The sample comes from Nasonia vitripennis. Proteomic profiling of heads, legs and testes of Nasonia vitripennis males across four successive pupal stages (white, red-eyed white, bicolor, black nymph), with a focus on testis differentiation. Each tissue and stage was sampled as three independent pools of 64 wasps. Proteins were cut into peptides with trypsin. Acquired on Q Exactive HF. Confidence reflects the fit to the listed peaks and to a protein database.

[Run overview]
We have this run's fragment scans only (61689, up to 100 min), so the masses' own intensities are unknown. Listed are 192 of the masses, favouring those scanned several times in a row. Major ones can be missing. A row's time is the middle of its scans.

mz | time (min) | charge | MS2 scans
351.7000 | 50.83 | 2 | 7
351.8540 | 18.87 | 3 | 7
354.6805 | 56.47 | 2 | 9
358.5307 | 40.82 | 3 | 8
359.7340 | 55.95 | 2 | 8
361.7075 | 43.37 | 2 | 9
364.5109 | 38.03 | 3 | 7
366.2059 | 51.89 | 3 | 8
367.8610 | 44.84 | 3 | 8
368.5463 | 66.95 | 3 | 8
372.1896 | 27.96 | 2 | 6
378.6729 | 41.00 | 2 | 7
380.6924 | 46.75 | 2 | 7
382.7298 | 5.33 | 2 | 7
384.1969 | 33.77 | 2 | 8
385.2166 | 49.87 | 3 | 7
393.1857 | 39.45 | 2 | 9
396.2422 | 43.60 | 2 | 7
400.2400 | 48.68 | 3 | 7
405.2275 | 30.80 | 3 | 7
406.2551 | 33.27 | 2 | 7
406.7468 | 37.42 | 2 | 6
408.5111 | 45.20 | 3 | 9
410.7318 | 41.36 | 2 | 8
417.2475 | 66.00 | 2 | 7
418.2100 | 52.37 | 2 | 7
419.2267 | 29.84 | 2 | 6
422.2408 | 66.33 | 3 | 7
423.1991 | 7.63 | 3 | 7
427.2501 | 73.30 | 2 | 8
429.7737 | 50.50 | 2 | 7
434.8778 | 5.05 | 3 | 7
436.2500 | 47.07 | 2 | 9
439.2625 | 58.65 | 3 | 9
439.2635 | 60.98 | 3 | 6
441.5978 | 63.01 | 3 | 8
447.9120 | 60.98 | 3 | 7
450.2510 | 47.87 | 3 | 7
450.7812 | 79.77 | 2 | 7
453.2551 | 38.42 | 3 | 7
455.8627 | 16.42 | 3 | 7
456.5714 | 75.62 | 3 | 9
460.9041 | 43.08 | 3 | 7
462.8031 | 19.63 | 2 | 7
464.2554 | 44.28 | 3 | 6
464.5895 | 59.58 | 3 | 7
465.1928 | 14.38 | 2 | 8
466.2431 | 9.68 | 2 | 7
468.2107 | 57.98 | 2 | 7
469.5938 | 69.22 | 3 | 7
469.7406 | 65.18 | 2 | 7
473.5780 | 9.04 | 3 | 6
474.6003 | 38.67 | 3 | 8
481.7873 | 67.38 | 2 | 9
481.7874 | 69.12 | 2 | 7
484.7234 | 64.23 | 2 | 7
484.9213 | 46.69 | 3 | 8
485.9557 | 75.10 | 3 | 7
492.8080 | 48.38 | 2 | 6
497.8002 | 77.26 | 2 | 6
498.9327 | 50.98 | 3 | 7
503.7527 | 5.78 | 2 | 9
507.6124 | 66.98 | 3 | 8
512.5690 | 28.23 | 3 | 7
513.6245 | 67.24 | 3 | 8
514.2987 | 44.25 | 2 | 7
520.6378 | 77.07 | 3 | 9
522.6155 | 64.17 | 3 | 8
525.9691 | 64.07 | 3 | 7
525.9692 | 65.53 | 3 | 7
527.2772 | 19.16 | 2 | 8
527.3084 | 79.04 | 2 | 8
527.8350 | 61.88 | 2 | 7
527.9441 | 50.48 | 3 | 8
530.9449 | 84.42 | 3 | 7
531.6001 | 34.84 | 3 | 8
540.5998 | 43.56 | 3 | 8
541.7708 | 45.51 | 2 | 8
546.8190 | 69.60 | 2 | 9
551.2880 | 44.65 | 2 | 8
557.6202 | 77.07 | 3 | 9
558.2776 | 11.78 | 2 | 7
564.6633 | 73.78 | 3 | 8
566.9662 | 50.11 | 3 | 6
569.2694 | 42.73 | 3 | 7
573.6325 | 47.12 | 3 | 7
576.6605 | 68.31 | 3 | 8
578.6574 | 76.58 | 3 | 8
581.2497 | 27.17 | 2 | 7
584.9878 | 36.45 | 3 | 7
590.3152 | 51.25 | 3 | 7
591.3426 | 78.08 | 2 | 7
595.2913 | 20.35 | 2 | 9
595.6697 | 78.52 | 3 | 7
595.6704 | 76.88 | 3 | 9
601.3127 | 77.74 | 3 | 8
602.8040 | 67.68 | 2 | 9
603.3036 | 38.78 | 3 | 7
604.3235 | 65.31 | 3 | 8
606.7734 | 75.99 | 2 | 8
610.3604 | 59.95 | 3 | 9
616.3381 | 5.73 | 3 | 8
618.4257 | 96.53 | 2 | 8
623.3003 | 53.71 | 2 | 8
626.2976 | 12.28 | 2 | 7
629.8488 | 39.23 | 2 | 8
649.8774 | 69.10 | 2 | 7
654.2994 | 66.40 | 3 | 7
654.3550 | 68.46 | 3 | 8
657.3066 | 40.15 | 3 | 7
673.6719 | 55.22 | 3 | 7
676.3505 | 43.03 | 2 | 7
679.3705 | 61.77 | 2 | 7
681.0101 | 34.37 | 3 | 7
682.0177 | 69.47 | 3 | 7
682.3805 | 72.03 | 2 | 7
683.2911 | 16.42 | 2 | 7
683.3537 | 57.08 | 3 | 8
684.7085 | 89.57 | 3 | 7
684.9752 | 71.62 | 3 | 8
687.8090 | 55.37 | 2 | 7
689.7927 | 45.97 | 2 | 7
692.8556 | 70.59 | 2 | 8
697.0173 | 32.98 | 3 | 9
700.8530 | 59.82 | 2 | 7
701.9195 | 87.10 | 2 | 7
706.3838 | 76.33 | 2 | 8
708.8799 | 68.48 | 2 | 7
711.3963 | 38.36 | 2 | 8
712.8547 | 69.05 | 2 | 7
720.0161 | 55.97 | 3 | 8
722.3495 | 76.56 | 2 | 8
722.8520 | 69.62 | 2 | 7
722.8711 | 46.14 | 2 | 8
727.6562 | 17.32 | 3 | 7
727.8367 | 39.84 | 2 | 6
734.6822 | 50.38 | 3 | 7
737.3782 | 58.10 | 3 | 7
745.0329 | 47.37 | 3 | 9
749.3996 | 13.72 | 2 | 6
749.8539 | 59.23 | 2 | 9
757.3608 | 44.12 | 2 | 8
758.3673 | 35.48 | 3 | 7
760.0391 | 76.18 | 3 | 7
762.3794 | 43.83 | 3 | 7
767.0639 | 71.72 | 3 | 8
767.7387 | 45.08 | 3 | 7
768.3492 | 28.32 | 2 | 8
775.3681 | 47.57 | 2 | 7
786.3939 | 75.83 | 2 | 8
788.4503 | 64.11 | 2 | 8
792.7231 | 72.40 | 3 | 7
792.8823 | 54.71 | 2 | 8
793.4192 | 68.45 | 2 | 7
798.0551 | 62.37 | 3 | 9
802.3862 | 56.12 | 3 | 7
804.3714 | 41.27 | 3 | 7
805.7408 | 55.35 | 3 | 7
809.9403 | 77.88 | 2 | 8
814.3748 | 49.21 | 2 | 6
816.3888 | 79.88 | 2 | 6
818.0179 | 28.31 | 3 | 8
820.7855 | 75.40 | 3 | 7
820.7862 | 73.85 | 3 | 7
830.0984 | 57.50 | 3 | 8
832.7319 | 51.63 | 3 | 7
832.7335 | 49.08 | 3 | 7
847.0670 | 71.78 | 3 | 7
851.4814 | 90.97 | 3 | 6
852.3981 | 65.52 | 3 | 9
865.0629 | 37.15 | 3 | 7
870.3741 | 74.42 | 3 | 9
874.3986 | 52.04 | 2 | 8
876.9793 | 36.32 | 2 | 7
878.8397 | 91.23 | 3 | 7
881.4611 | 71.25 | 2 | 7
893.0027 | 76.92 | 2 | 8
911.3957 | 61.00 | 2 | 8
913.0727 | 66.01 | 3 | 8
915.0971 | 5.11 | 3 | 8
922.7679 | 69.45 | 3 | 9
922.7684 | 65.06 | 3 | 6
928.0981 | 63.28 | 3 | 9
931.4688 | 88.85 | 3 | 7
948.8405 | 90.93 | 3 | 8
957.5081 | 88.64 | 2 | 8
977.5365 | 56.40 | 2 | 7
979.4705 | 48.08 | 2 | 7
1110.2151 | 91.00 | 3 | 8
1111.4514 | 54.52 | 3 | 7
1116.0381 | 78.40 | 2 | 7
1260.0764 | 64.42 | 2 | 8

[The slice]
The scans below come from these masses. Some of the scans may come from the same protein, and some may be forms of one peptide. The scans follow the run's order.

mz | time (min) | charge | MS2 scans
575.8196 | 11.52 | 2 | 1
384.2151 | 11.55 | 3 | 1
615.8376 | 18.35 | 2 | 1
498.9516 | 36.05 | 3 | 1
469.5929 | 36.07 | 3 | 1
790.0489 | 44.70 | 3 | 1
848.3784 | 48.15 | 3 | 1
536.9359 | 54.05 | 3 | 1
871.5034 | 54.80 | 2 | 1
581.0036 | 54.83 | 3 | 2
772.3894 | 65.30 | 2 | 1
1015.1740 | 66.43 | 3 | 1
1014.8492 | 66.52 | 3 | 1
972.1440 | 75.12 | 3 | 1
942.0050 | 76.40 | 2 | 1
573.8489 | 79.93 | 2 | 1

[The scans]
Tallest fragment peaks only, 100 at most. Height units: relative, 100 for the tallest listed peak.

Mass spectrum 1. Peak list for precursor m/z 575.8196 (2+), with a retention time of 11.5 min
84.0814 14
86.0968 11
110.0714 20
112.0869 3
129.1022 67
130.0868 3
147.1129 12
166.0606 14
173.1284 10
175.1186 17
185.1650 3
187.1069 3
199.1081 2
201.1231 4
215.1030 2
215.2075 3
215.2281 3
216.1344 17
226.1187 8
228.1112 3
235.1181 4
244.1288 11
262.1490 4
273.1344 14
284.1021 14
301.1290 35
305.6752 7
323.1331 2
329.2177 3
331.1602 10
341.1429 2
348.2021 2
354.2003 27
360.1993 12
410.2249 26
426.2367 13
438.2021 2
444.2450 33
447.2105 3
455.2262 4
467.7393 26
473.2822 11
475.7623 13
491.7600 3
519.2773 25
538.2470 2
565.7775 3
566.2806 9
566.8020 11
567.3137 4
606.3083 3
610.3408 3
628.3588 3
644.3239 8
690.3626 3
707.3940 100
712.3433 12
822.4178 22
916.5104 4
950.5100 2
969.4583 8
Putative peptide: LSKDPHIANR
Chance of being right: 0.99
Identified fragments:
- y6, 707.3940
- b4, 444.2450
- y6^2, 354.2003
- y9^2, 519.2773
- y7, 822.4178
- immonium H, 110.0714
- internal SK, 216.1344
- y1, 175.1186
- immonium K-NH3, 84.0814
- y8^2, 475.7623
- b4-H2O, 426.2367
- y3, 360.1993
- immonium L/I, 86.0968
- y4, 473.2822
- internal KD, 244.1288
- a2, 173.1284
- internal SKD, 331.1602
- y5^2, 305.6752
- b2, 201.1231
- b5-H2O^2, 262.1490
- internal PH, 235.1181
- y5, 610.3408
- immonium R-NH3, 112.0869
- b3, 329.2177
- y6-NH3, 690.3626
- internal PHI, 348.2021
- y8, 950.5100

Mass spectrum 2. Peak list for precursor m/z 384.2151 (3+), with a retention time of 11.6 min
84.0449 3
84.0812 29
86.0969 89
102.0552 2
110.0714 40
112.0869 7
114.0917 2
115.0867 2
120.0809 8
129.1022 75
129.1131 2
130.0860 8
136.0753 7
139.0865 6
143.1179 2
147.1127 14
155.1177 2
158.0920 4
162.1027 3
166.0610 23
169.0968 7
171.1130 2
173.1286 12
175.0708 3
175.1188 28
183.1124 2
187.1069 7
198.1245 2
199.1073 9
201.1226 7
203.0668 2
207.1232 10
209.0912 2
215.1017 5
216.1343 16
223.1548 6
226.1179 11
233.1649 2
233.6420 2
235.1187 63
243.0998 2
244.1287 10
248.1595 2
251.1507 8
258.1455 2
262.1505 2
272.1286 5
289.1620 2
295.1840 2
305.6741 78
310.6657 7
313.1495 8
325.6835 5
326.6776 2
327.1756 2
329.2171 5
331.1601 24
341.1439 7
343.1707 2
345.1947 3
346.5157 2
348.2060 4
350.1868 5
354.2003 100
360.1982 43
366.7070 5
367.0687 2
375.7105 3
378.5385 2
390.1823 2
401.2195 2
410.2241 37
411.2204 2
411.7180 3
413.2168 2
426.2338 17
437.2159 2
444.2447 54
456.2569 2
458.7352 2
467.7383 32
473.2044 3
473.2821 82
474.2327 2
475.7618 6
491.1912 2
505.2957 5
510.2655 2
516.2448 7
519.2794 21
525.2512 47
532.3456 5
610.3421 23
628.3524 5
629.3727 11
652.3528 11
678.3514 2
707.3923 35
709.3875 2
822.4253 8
The same neutral mass as scan 1, in a different charge state and at about the same time. Recurring here: scan 1's y4, y5, y5^2, y6, y6^2, y7, y8^2 and y9^2.
Putative peptide: LSKDPHIANR
Chance of being right: 0.99
Identified fragments:
- y6^2, 354.2003
- immonium L/I, 86.0969
- y4, 473.2821
- y5^2, 305.6741
- internal PH, 235.1187
- b4, 444.2447
- y3, 360.1982
- immonium H, 110.0714
- y6, 707.3923
- immonium K-NH3, 84.0812
- y1, 175.1188
- internal SKD, 331.1601
- y5, 610.3421
- y9^2, 519.2794
- b4-H2O, 426.2338
- internal SK, 216.1343
- a2, 173.1286
- internal PH-CO, 207.1232
- internal KD, 244.1287
- internal HI, 251.1507
- y7, 822.4253
- internal SKD-H2O, 313.1495
- b2, 201.1226
- immonium R-NH3, 112.0869
- internal HI-CO, 223.1548
- y8^2, 475.7618
- b3, 329.2171
- y1-NH3, 158.0920
- y7^2, 411.7180
- immonium R, 129.1131
- b5-H2O^2, 262.1505
- b6, 678.3514
- y4-NH3, 456.2569
- y2, 289.1620
- precursor-NH3^3, 378.5385
- b2-H2O, 183.1124
- internal SK-H2O, 198.1245
- y3-NH3, 343.1707
- y9-H2O^2, 510.2655

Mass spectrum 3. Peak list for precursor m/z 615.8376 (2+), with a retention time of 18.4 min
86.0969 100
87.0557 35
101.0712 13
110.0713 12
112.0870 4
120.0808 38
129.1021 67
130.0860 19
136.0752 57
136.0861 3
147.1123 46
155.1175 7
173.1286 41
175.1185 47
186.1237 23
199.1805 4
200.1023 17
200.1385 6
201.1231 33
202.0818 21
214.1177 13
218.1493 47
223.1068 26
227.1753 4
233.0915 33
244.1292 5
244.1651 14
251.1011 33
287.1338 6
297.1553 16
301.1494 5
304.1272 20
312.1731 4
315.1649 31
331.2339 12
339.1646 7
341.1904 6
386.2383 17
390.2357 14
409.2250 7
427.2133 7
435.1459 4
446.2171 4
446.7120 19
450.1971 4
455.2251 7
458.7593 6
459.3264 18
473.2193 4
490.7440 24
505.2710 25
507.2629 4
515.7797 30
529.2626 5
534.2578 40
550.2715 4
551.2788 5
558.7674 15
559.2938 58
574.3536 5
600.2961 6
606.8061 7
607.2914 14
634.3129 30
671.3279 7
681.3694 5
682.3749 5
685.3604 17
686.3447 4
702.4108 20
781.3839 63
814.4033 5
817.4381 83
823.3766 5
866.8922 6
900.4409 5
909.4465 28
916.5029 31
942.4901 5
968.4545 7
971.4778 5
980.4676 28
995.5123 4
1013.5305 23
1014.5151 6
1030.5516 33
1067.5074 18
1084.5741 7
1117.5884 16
Putative peptide: LSNVDQDKIAK
Chance of being right: 0.99
Identified fragments:
- immonium L/I, 86.0969
- y7, 817.4381
- y1-H2O, 129.1021
- y10^2, 559.2938
- y2, 218.1493
- y1, 147.1123
- a2, 173.1286
- immonium N, 87.0557
- b2, 201.1231
- y9, 1030.5516
- b3, 315.1649
- y8, 916.5029
- y9^2, 515.7797
- internal NV-CO, 186.1237
- b9, 1013.5305
- internal SN, 202.0818
- y6, 702.4108
- y1-NH3, 130.0860
- y4, 459.3264
- b3-H2O, 297.1553
- y10, 1117.5884
- immonium Q, 101.0712
- internal NV, 214.1177
- y3, 331.2339
- y7^2, 409.2250
- b10, 1084.5741
- y8^2, 458.7593
- y2-H2O, 200.1385
- y5, 574.3536
- b5, 529.2626
- b8, 900.4409
- internal DK, 244.1292
- internal SNV, 301.1494
- b9-H2O, 995.5123
- b9^2, 507.2629
Further peaks fit a co-eluting peptide: YSAQFESKDR (2+, m/z 615.79): y1 175.1185, b2 251.1011, b4 450.1971, y4 505.2710, y5 634.3129, y6 781.3839, y7 909.4465, y9 1067.5074

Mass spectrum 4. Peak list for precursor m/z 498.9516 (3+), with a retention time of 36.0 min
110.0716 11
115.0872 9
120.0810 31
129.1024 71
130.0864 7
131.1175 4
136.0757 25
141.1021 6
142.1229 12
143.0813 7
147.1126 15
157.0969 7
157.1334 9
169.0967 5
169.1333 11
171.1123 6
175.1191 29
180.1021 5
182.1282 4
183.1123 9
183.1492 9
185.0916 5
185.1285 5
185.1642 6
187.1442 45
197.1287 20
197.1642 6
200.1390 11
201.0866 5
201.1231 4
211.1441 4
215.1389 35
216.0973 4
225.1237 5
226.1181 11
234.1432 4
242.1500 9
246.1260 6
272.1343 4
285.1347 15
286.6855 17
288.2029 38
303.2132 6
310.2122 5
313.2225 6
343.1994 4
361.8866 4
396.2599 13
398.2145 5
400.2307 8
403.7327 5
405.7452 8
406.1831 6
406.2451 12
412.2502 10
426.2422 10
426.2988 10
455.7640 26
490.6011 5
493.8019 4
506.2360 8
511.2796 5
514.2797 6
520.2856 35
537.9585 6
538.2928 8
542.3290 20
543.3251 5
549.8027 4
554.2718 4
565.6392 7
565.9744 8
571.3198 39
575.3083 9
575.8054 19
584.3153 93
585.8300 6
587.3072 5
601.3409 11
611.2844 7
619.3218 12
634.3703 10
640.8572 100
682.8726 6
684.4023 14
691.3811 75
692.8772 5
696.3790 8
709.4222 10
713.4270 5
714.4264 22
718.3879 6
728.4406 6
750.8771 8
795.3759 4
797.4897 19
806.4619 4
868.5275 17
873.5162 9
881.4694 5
Putative peptide: ITIQESPGRIPAGR
Chance of being right: 0.99
Identified fragments:
- y12^2, 640.8572
- y11^2, 584.3153
- y13^2, 691.3811
- a2, 187.1442
- y10^2, 520.2856
- b2, 215.1389
- y1, 175.1191
- y9^2, 455.7640
- b2-H2O, 197.1287
- y11-NH3^2, 575.8054
- internal PAG, 226.1181
- y8^2, 412.2502
- y11-H2O^2, 575.3083
- y4, 400.2307
- y13-NH3^2, 682.8726
- b3-H2O, 310.2122
- y10-H2O^2, 511.2796
- internal SPGR, 398.2145
- y8-NH3^2, 403.7327
- internal TIQ, 343.1994
- y8-NH3, 806.4619
Further peaks fit a co-eluting peptide: KAILPADLR (2+, m/z 498.81): b2 200.1390, y2 288.2029, b3 313.2225, y5 571.3198, y6 684.4023, b7 709.4222, y7 797.4897, y8 868.5275

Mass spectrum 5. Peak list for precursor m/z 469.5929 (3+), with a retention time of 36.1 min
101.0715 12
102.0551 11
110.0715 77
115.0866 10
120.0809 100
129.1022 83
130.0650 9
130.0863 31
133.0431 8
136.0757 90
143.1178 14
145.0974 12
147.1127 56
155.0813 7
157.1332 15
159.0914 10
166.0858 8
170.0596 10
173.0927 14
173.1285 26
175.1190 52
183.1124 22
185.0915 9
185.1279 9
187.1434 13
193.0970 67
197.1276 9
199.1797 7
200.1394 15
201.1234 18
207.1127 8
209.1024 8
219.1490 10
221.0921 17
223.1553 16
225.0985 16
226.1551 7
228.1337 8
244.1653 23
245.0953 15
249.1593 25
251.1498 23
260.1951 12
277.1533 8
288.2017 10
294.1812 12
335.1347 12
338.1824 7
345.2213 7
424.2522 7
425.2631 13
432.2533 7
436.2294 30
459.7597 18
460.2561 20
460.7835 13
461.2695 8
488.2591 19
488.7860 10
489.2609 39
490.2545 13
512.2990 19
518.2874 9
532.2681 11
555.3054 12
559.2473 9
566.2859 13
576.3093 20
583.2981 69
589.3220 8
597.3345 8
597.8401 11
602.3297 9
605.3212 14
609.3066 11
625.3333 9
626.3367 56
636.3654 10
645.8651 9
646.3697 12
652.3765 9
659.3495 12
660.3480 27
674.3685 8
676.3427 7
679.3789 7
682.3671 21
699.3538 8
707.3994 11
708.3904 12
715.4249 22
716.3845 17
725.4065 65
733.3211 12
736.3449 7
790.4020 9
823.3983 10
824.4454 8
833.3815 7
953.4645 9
Putative peptide: HLANFVVNSHIR
Chance of being right: 0.99
Identified fragments:
- immonium F, 120.0809
- immonium H, 110.0715
- b5, 583.2981
- y6, 725.4065
- y5, 626.3367
- y1, 175.1190
- b4, 436.2294
- b2, 251.1498
- b6, 682.3671
- internal NFVV, 460.2561
- y4, 512.2990
- a2, 223.1553
- y3, 425.2631
- a5, 555.3054
- y5-NH3, 609.3066
- y6-H2O, 707.3994
- y2, 288.2017
- internal SHI, 338.1824

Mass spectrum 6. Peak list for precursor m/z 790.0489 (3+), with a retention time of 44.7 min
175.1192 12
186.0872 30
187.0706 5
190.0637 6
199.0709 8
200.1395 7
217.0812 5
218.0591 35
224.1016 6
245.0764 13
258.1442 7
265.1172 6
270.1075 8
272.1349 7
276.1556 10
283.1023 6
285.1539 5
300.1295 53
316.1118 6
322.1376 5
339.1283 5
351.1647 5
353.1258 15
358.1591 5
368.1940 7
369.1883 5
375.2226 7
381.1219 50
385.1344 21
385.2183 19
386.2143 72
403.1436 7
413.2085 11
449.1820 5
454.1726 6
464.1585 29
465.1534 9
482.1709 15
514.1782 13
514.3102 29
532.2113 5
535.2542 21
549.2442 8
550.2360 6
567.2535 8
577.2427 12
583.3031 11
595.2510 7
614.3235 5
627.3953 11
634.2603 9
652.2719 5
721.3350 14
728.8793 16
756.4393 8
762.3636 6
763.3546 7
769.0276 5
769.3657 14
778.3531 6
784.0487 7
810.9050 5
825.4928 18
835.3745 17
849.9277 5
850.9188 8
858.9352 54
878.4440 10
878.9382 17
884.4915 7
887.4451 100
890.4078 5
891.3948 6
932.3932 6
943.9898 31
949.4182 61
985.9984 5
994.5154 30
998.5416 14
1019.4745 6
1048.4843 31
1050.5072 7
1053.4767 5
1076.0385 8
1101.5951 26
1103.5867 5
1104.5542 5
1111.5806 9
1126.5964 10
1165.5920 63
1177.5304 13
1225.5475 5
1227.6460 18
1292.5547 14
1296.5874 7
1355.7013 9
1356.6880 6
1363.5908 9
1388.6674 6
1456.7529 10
Putative peptide: C(cam)GYTLGPYTQTQNQEIKPNR
Chance of being right: 0.99
Identified fragments:
- y15^2, 887.4451
- y3, 386.2143
- y14^2, 858.9352
- b3, 381.1219
- b2, 218.0591
- y16^2, 943.9898
- y17^2, 994.5154
- b4-H2O, 464.1585
- y4, 514.3102
- y10, 1227.6460
- y15-NH3^2, 878.9382
- y12^2, 728.8793
- b4, 482.1709
- a3, 353.1258
- y8, 998.5416
- b5-H2O, 577.2427
- y1, 175.1192
- y5, 627.3953
- y15-H2O^2, 878.4440
- y9, 1126.5964
- y12, 1456.7529
- y11, 1355.7013
- b6-H2O, 634.2603
- y6, 756.4393
- y18^2, 1076.0385
- y7, 884.4915
- precursor-H2O^3, 784.0487
- y2-NH3, 272.1349
- b5, 595.2510
- a4, 454.1726
- a2, 190.0637
- internal YT, 265.1172
- y14-H2O^2, 849.9277
- internal GYT, 322.1376
- y3-NH3, 369.1883
- y10^2, 614.3235
- y19^2, 1104.5542
- b6, 652.2719
- y17-NH3^2, 985.9984
Further peaks fit a co-eluting peptide: ESADEVNNWC(cam)VEK (2+, m/z 790.34): b2 217.0812, y2 276.1556, y3 375.2226, b4 403.1436, y4 535.2542, y5 721.3350, y6 835.3745, y7 949.4182, y8 1048.4843, y9 1177.5304, y10 1292.5547, y11 1363.5908

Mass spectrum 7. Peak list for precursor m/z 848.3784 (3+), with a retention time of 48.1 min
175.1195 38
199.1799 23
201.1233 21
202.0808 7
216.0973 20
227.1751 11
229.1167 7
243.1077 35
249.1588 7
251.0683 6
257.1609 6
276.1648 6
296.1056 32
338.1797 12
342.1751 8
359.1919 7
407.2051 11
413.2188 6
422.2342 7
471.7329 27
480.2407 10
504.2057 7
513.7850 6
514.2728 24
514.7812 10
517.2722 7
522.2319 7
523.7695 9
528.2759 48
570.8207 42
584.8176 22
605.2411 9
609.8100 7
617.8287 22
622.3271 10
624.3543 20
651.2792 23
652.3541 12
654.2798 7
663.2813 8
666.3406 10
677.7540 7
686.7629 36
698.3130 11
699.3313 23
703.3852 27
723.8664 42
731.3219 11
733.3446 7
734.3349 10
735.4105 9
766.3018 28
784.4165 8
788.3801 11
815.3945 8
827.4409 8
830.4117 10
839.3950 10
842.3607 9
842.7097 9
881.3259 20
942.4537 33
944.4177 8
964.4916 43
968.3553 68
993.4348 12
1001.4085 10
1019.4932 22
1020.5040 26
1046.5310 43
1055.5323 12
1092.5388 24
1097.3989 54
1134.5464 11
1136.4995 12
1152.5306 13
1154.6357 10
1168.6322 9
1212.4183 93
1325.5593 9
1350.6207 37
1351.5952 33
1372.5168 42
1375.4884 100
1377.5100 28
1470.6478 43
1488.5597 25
Putative peptide: AAGIRDDKDLLYDESDDEDMTR
Chance of being right: 0.99
Identified fragments:
- y11, 1375.4884
- y10, 1212.4183
- y8, 968.3553
- y9, 1097.3989
- b10^2, 528.2759
- b13^2, 723.8664
- y1, 175.1195
- b9, 942.4537
- y6, 766.3018
- b9^2, 471.7329
- y12, 1488.5597
- internal LL-CO, 199.1799
- y5, 651.2792
- b7, 699.3313
- b11^2, 584.8176
- internal DL-CO, 201.1233
- y7, 881.3259
- b10, 1055.5323
- internal LL, 227.1751
- b14^2, 788.3801
- y3, 407.2051
- b12^2, 666.3406
- b11, 1168.6322
- precursor-H2O^3, 842.3607
- precursor-NH3^3, 842.7097
- b8, 827.4409
- y4, 522.2319
- internal DL, 229.1167
- y2, 276.1648

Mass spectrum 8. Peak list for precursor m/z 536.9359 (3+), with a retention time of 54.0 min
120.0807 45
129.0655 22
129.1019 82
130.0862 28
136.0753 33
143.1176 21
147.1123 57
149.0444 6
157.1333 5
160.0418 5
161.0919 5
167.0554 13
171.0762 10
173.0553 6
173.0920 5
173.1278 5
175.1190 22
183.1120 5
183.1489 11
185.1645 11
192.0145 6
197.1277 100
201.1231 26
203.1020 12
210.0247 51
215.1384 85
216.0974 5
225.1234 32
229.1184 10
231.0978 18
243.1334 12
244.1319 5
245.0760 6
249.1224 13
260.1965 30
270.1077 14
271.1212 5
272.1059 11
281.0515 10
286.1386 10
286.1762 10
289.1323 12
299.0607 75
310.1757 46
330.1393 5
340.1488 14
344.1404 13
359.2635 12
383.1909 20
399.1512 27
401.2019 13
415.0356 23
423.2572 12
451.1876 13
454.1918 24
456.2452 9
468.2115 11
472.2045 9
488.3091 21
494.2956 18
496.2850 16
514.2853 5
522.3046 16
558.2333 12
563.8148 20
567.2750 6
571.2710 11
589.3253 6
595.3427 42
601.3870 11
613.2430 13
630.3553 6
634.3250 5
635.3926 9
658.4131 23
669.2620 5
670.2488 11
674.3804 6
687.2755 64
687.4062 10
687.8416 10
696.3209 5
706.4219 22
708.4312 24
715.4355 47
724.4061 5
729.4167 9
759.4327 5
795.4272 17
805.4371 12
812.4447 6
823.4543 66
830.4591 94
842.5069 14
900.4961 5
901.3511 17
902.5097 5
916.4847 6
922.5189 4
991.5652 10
Putative peptide: C(cam)KPGDEVDLTAIYK
Chance of being right: 0.99
Identified fragments:
- y1-H2O, 129.1019
- y7, 823.4543
- b6, 687.2755
- y1, 147.1123
- y2, 310.1757
- y5, 595.3427
- immonium Y, 136.0753
- y1-NH3, 130.0862
- internal PGDE, 399.1512
- y6, 708.4312
- y4, 494.2956
- internal PGD, 270.1077
- b6^2, 344.1404
- b8^2, 451.1876
- internal PGDEVD, 613.2430
- internal DLTA, 401.2019
- b5, 558.2333
- y3, 423.2572
- b2, 289.1323
- y7-H2O, 805.4371
- b2-NH3, 272.1059
- b6-NH3, 670.2488
- internal LTA, 286.1762
- b2-H2O, 271.1212
- b6-H2O, 669.2620
- y8, 922.5189

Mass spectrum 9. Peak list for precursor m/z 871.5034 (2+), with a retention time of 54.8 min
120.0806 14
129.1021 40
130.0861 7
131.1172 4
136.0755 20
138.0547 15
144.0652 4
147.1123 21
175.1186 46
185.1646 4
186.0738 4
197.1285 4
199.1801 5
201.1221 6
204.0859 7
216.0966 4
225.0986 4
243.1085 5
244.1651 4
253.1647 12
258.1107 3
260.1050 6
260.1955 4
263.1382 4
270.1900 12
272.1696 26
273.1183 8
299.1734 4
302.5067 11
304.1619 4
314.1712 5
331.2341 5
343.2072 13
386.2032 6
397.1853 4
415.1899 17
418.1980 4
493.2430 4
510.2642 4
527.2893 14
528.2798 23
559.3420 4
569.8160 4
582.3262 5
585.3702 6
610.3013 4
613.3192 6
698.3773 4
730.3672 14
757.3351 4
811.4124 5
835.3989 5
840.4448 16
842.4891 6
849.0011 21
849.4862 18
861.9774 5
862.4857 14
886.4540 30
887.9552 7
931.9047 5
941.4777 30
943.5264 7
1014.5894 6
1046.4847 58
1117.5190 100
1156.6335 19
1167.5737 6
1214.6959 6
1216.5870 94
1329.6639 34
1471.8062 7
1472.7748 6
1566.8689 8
Putative peptide: LRQESLATGSLPITVR selected as M+1
Chance of being right: 0.70
Other possibilities: something else (prob. 0.30)
Identified fragments:
- y1, 175.1186
- b11, 1156.6335
- b4, 527.2893
- precursor-NH3^2, 862.4857
- b2, 270.1900
- b2-NH3, 253.1647
- b15, 1566.8689
- y14, 1471.8062
- y12, 1214.6959
- y10, 1014.5894
- y5, 585.3702
- b11-H2O^2, 569.8160
- b4-NH3, 510.2642

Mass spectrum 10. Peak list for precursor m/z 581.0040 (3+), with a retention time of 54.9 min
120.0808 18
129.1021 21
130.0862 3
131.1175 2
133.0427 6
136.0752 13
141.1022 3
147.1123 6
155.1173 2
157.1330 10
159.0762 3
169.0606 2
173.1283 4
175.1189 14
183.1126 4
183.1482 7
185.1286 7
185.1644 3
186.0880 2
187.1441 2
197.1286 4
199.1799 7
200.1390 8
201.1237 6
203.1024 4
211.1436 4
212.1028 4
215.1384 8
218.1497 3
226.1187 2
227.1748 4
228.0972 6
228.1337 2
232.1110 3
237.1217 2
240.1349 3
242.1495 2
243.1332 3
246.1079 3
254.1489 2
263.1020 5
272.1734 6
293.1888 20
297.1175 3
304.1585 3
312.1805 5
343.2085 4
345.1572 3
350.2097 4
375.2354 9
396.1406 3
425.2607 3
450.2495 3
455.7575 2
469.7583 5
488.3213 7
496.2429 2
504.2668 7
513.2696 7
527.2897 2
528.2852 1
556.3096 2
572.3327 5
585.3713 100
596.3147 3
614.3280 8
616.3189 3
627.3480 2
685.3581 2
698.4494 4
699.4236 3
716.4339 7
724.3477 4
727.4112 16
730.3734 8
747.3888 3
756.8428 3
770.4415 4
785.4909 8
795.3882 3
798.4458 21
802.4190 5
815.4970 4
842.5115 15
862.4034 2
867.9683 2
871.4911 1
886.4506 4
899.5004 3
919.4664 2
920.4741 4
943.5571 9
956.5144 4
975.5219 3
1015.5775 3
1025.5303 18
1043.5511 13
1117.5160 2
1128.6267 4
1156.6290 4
Putative peptide: LRQESLATGSLPITVR
Chance of being right: 0.99
Identified fragments:
- y5, 585.3713
- b7, 798.4458
- y5^2, 293.1888
- b10-H2O, 1025.5303
- b6, 727.4112
- y8, 842.5115
- y1, 175.1189
- b10, 1043.5511
- internal LA-CO, 157.1330
- y9, 943.5571
- y3, 375.2354
- y7, 785.4909
- internal IT, 215.1384
- b5, 614.3280
- internal LA, 185.1286
- b10-H2O^2, 513.2696
- y4, 488.3213
- internal LP-CO, 183.1482
- internal SL, 201.1237
- internal TGS-H2O, 228.0972
- b9-H2O^2, 469.7583
- y6, 698.4494
- internal LP, 211.1436
- internal SL-CO, 173.1283
- b9, 956.5144
- internal SL-H2O, 183.1126
- b11, 1156.6290
- internal IT-H2O, 197.1286
- b8, 899.5004
- b5-H2O, 596.3147
- internal TG, 159.0762
- internal TGS, 246.1079
- b8^2, 450.2495
- b12^2, 627.3480
- b4, 527.2897
- internal IT-CO, 187.1441

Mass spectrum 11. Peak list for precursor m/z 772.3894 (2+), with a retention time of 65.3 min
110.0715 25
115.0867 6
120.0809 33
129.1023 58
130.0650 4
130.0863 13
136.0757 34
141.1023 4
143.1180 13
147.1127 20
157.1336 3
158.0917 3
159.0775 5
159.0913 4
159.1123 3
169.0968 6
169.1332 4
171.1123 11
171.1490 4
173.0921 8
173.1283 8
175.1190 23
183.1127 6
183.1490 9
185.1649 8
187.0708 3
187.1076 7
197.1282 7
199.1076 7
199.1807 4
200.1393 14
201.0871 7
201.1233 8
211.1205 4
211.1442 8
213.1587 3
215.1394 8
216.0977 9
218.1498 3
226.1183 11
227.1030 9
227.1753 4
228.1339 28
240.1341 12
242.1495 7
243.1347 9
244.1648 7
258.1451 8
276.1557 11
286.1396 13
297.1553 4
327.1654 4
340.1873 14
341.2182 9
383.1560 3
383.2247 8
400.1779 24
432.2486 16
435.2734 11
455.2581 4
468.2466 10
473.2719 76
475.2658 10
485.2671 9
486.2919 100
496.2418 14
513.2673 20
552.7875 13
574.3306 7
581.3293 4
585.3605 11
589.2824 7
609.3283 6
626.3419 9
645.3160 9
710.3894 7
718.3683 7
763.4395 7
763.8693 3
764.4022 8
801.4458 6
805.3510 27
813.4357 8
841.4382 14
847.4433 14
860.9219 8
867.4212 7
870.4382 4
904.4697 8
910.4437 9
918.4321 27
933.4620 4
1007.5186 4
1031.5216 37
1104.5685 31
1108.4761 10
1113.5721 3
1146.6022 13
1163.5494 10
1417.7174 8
Putative peptide: GDINILIC(cam)GDPGTAK
Chance of being right: 0.99
Identified fragments:
- y5, 473.2719
- y1-H2O, 129.1023
- y10, 1031.5216
- y8, 805.3510
- y9, 918.4321
- b4, 400.1779
- y1, 147.1127
- b5, 513.2673
- b5-NH3, 496.2418
- y2-H2O, 200.1393
- b3, 286.1396
- y1-NH3, 130.0863
- internal INI, 341.2182
- y7, 645.3160
- a3, 258.1451
- y2-NH3, 201.1233
- b6-NH3, 609.3283
- internal PGTA, 327.1654
- y5-H2O, 455.2581
- b4-NH3, 383.1560
- y2, 218.1498

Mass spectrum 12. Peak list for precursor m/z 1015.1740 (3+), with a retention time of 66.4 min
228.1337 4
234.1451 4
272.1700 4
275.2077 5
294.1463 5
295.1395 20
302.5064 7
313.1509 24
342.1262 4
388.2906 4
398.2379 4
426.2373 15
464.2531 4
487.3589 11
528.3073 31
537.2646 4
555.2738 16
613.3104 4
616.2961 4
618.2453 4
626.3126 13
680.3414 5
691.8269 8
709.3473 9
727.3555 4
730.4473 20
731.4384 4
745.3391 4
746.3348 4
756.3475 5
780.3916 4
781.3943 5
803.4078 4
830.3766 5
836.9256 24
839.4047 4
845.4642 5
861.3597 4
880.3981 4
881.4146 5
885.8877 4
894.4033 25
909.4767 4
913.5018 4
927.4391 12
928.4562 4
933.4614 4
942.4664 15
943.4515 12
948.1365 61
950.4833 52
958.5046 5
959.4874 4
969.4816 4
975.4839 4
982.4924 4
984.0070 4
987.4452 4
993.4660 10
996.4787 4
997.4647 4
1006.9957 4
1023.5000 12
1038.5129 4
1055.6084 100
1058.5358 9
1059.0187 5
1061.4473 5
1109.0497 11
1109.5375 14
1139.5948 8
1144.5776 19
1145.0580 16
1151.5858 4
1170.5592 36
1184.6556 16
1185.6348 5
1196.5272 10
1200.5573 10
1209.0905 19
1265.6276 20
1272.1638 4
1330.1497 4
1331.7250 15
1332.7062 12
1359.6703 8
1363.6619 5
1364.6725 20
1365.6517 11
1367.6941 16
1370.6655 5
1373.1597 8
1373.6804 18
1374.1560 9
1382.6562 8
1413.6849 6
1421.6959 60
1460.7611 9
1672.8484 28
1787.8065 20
Putative peptide: TVPSQLEATAEKDPDEFEPLDQDVLKK selected as M+1
Chance of being right: 0.85
Other possibilities: something else (prob. 0.15)
Identified fragments:
- y9, 1055.6084
- y25^3, 948.1365
- y25^2, 1421.6959
- y9^2, 528.3073
- y14, 1672.8484
- internal PSQ, 313.1509
- y14^2, 836.9256
- internal PSQ-H2O, 295.1395
- y6, 730.4473
- y24-NH3^2, 1364.6725
- y22^2, 1265.6276
- y21^2, 1209.0905
- y20^2, 1144.5776
- y10, 1184.6556
- internal PSQLE, 555.2738
- y11, 1331.7250
- internal PSQL, 426.2373
- b11-H2O, 1109.5375
- internal PSQLEA, 626.3126
- y4, 487.3589
- y19^2, 1109.0497
- y21-NH3^2, 1200.5573
- y18^2, 1058.5358
- y12, 1460.7611
- y24^2, 1373.1597
- y7, 845.4642
- b13, 1370.6655
- y2, 275.2077
- b9-H2O, 909.4767
- y3, 388.2906

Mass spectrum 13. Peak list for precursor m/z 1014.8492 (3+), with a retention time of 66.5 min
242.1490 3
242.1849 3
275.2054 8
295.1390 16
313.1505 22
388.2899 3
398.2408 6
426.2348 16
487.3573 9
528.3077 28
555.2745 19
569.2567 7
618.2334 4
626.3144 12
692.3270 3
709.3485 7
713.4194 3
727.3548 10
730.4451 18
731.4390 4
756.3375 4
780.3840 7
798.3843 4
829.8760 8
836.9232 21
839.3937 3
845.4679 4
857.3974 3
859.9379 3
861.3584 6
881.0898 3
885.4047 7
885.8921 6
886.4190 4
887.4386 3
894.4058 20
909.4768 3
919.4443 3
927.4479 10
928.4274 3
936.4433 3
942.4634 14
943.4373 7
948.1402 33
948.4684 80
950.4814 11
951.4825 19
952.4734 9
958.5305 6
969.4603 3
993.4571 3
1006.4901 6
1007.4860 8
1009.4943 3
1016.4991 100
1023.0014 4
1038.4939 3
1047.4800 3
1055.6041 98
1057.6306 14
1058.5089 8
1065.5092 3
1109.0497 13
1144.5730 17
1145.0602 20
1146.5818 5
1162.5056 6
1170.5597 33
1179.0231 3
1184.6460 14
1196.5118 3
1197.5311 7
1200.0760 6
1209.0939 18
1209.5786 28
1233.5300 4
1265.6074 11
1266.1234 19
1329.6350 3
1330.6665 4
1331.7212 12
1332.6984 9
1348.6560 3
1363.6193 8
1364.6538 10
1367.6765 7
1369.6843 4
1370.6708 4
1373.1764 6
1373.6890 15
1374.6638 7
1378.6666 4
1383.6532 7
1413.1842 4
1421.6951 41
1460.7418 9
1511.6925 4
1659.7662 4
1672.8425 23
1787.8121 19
Putative peptide: TVPSQLEATAEKDPDEFEPLDQDVLKK
Chance of being right: 0.90
Identified fragments:
- y9, 1055.6041
- y25^2, 1421.6951
- y9^2, 528.3077
- y14, 1672.8425
- internal PSQ, 313.1505
- y14^2, 836.9232
- internal PSQLE, 555.2745
- y6, 730.4451
- y21^2, 1209.0939
- y20^2, 1144.5730
- internal PSQ-H2O, 295.1390
- internal PSQL, 426.2348
- y24^2 13C, 1373.6890
- y10, 1184.6460
- y19^2, 1109.0497
- internal PSQLEA, 626.3144
- y11, 1331.7212
- y22^2, 1265.6074
- y24-NH3^2, 1364.6538
- y12, 1460.7418
- y4, 487.3573
- y18^2, 1058.5089
- y2, 275.2054
- internal PLDQD, 569.2567
- y21-H2O^2, 1200.0760
- y24^2, 1373.1764
- y7, 845.4679
- b13, 1370.6708
- y17^2, 1023.0014
- internal PDEFE, 618.2334
- y25-NH3^2, 1413.1842
- y23^2, 1329.6350
- y3, 388.2899
- b9-H2O, 909.4768
- y6-NH3, 713.4194

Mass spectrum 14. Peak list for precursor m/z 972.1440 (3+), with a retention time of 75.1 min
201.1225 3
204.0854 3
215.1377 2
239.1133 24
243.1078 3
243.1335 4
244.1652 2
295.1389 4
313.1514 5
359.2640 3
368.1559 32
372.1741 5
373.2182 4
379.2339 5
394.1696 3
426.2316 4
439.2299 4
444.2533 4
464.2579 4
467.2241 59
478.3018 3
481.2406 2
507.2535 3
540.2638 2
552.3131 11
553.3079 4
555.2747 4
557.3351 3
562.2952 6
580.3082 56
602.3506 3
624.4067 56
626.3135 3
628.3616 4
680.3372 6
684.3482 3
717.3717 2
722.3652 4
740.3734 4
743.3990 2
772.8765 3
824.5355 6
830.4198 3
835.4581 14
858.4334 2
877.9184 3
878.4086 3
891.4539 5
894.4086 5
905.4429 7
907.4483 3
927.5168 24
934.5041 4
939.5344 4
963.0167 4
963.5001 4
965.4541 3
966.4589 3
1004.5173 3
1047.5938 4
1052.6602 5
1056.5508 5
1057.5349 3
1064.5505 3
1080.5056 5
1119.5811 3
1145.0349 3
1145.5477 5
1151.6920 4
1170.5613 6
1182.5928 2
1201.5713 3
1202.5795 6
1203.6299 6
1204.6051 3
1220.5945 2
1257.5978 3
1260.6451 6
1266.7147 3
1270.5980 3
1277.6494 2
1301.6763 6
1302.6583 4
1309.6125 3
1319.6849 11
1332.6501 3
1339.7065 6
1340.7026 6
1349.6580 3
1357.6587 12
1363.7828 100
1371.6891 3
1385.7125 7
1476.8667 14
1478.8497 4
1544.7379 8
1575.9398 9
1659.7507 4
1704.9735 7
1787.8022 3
Compared with scan 13, the neutral mass is about 128.12 Da lighter. Moved by the same mass, divided by the ion's charge: that scan's y9^2 to 464.2579 (y8^2 here), y10 to 1056.5508 (y9 here), y11 to 1203.6299 (y10 here), y12 to 1332.6501 (y11 here), y14 to 1544.7379 (y13 here).
Putative peptide: TVPSQLEATAEKDPDEFEPLDQDVLK
Chance of being right: 0.90
Identified fragments:
- y8, 927.5168
- y24^2, 1357.6587
- y13, 1544.7379
- y10, 1203.6299
- y9, 1056.5508
- y19^2, 1080.5056
- y8^2, 464.2579
- y14, 1659.7507
- y3, 359.2640
- b2, 201.1225
- precursor-NH3^3, 966.4589
- y11, 1332.6501
- y20^2, 1145.0349
- y13^2, 772.8765
- y21^2, 1201.5713
- y5, 602.3506
- y6, 717.3717

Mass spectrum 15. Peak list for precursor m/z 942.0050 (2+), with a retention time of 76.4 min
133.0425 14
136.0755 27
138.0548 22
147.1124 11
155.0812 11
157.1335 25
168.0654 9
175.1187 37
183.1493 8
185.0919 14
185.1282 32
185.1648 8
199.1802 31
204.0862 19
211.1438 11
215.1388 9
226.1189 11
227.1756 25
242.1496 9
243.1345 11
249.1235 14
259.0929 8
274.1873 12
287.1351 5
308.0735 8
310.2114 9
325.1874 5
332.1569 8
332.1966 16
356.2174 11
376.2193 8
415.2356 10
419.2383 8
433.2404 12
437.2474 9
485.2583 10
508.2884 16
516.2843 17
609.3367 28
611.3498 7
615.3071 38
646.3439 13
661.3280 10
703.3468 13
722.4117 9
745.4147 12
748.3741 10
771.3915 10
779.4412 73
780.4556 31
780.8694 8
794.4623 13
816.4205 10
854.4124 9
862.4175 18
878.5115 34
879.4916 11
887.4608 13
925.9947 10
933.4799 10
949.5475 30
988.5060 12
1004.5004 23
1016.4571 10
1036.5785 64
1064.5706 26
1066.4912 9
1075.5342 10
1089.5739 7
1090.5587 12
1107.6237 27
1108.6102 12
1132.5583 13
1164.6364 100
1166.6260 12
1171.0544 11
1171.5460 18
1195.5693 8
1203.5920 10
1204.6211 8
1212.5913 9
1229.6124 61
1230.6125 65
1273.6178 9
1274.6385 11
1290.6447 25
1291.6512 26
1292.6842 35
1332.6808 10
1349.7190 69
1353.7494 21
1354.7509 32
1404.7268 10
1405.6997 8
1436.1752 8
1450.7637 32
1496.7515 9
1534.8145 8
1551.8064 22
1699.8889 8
Putative peptide: AIFTTGQGASAVGLTAYVR
Chance of being right: 0.99
Identified fragments:
- y12, 1164.6364
- y7, 779.4412
- y14, 1349.7190
- y10, 1036.5785
- y1, 175.1187
- y13, 1292.6842
- y8, 878.5115
- b2, 185.1282
- y15, 1450.7637
- y9, 949.5475
- y5, 609.3367
- y11, 1107.6237
- immonium Y, 136.0755
- a2, 157.1335
- y16, 1551.8064
- b5-H2O, 516.2843
- y4, 508.2884
- b3, 332.1966
- internal FT, 249.1235
- b4, 433.2404
- y2, 274.1873
- precursor-NH3^2, 933.4799
- b4-H2O, 415.2356
- y14-NH3, 1332.6808
- internal LT, 215.1388
- y3, 437.2474
- y6, 722.4117
- y3-H2O, 419.2383
- internal TGQ, 287.1351

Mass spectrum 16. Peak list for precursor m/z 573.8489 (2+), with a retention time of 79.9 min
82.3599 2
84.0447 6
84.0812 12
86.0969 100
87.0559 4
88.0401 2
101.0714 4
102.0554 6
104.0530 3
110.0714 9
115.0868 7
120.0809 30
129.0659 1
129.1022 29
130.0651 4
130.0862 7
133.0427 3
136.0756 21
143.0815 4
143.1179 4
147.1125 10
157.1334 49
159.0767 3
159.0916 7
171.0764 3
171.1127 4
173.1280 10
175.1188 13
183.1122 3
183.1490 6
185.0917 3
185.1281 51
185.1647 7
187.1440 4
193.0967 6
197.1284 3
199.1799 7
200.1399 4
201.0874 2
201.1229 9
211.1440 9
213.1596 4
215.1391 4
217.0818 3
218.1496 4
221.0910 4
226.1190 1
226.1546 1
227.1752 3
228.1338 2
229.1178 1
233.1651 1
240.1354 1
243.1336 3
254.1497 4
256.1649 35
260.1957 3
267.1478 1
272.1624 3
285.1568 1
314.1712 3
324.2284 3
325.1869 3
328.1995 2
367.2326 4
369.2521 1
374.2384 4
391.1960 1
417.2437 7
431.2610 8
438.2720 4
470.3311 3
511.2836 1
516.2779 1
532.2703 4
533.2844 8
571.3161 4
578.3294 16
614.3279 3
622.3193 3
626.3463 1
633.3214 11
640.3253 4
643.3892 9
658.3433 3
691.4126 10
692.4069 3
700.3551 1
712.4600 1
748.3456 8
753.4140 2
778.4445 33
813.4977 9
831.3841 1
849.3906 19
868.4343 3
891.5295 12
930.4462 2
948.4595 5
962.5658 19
Putative peptide: ALALSIFGGVAK
Chance of being right: 0.99
Identified fragments:
- immonium L/I, 86.0969
- b2, 185.1281
- a2, 157.1334
- b3, 256.1649
- y8, 778.4445
- immonium F, 120.0809
- y1-H2O, 129.1022
- y10, 962.5658
- y6, 578.3294
- y9, 891.5295
- immonium K-NH3, 84.0812
- y1, 147.1125
- y7, 691.4126
- y2-NH3, 201.1229
- y5, 431.2610
- y1-NH3, 130.0862
- internal VA, 171.1127
- y2, 218.1496
- y4, 374.2384
- internal VA-CO, 143.1179
- internal ALS-H2O, 254.1497
- b5-H2O, 438.2720
- y2-H2O, 200.1399
- internal ALS, 272.1624
- internal GVA, 228.1338
- b4, 369.2521
- internal GGVA, 285.1568
Further peaks fit a co-eluting peptide: AATTLAEIVTDTDLER (3+, m/z 573.63): b2 143.0815, y1 175.1188, y3 417.2437, y4 532.2703, y5 633.3214, b7 658.3433, y6 748.3456, y7 849.3906, y8 948.4595

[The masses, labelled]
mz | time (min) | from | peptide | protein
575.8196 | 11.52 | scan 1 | LSKDPHIANR | DNA replication licensing factor MCM2 (A0A7M7LQN2)
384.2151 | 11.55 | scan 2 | LSKDPHIANR | DNA replication licensing factor MCM2 (A0A7M7LQN2)
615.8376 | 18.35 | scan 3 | LSNVDQDKIAK | DNA replication licensing factor MCM2 (A0A7M7LQN2)
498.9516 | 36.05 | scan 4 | ITIQESPGRIPAGR | DNA replication licensing factor MCM2 (A0A7M7LQN2)
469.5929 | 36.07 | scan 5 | HLANFVVNSHIR | DNA replication licensing factor MCM2 (A0A7M7LQN2)
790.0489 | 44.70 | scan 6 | C(cam)GYTLGPYTQTQNQEIKPNR | DNA replication licensing factor MCM2 (A0A7M7LQN2)
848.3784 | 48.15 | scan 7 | AAGIRDDKDLLYDESDDEDMTR | DNA replication licensing factor MCM2 (A0A7M7LQN2)
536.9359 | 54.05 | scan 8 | C(cam)KPGDEVDLTAIYK | DNA replication licensing factor MCM2 (A0A7M7LQN2)
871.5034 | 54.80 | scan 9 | LRQESLATGSLPITVR selected as M+1 (uncertain) | DNA replication licensing factor MCM2 (A0A7M7LQN2), if the peptide is right
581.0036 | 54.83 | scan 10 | LRQESLATGSLPITVR | DNA replication licensing factor MCM2 (A0A7M7LQN2)
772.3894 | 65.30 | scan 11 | GDINILIC(cam)GDPGTAK | DNA replication licensing factor MCM2 (A0A7M7LQN2)
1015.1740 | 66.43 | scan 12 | TVPSQLEATAEKDPDEFEPLDQDVLKK selected as M+1 | DNA replication licensing factor MCM2 (A0A7M7LQN2)
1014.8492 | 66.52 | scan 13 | TVPSQLEATAEKDPDEFEPLDQDVLKK | DNA replication licensing factor MCM2 (A0A7M7LQN2)
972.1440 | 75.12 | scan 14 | TVPSQLEATAEKDPDEFEPLDQDVLK | DNA replication licensing factor MCM2 (A0A7M7LQN2)
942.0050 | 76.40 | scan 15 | AIFTTGQGASAVGLTAYVR | DNA replication licensing factor MCM2 (A0A7M7LQN2)
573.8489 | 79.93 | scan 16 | ALALSIFGGVAK | DNA replication licensing factor MCM2 (A0A7M7LQN2)

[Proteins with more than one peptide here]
- Scans 1, 2, 3, 4, 5, 6, 7, 8, 10, 11, 12, 13, 14, 15 and 16: 13 peptides of DNA replication licensing factor MCM2 (A0A7M7LQN2). These scans cover residues 99-120, 303-322, 347-360, 377-390, 438-447, 465-476, 486-500, 514-532, 645-656, 665-691, 704-714 and 719-734 of its 879 residues. Scan 9 may belong here too.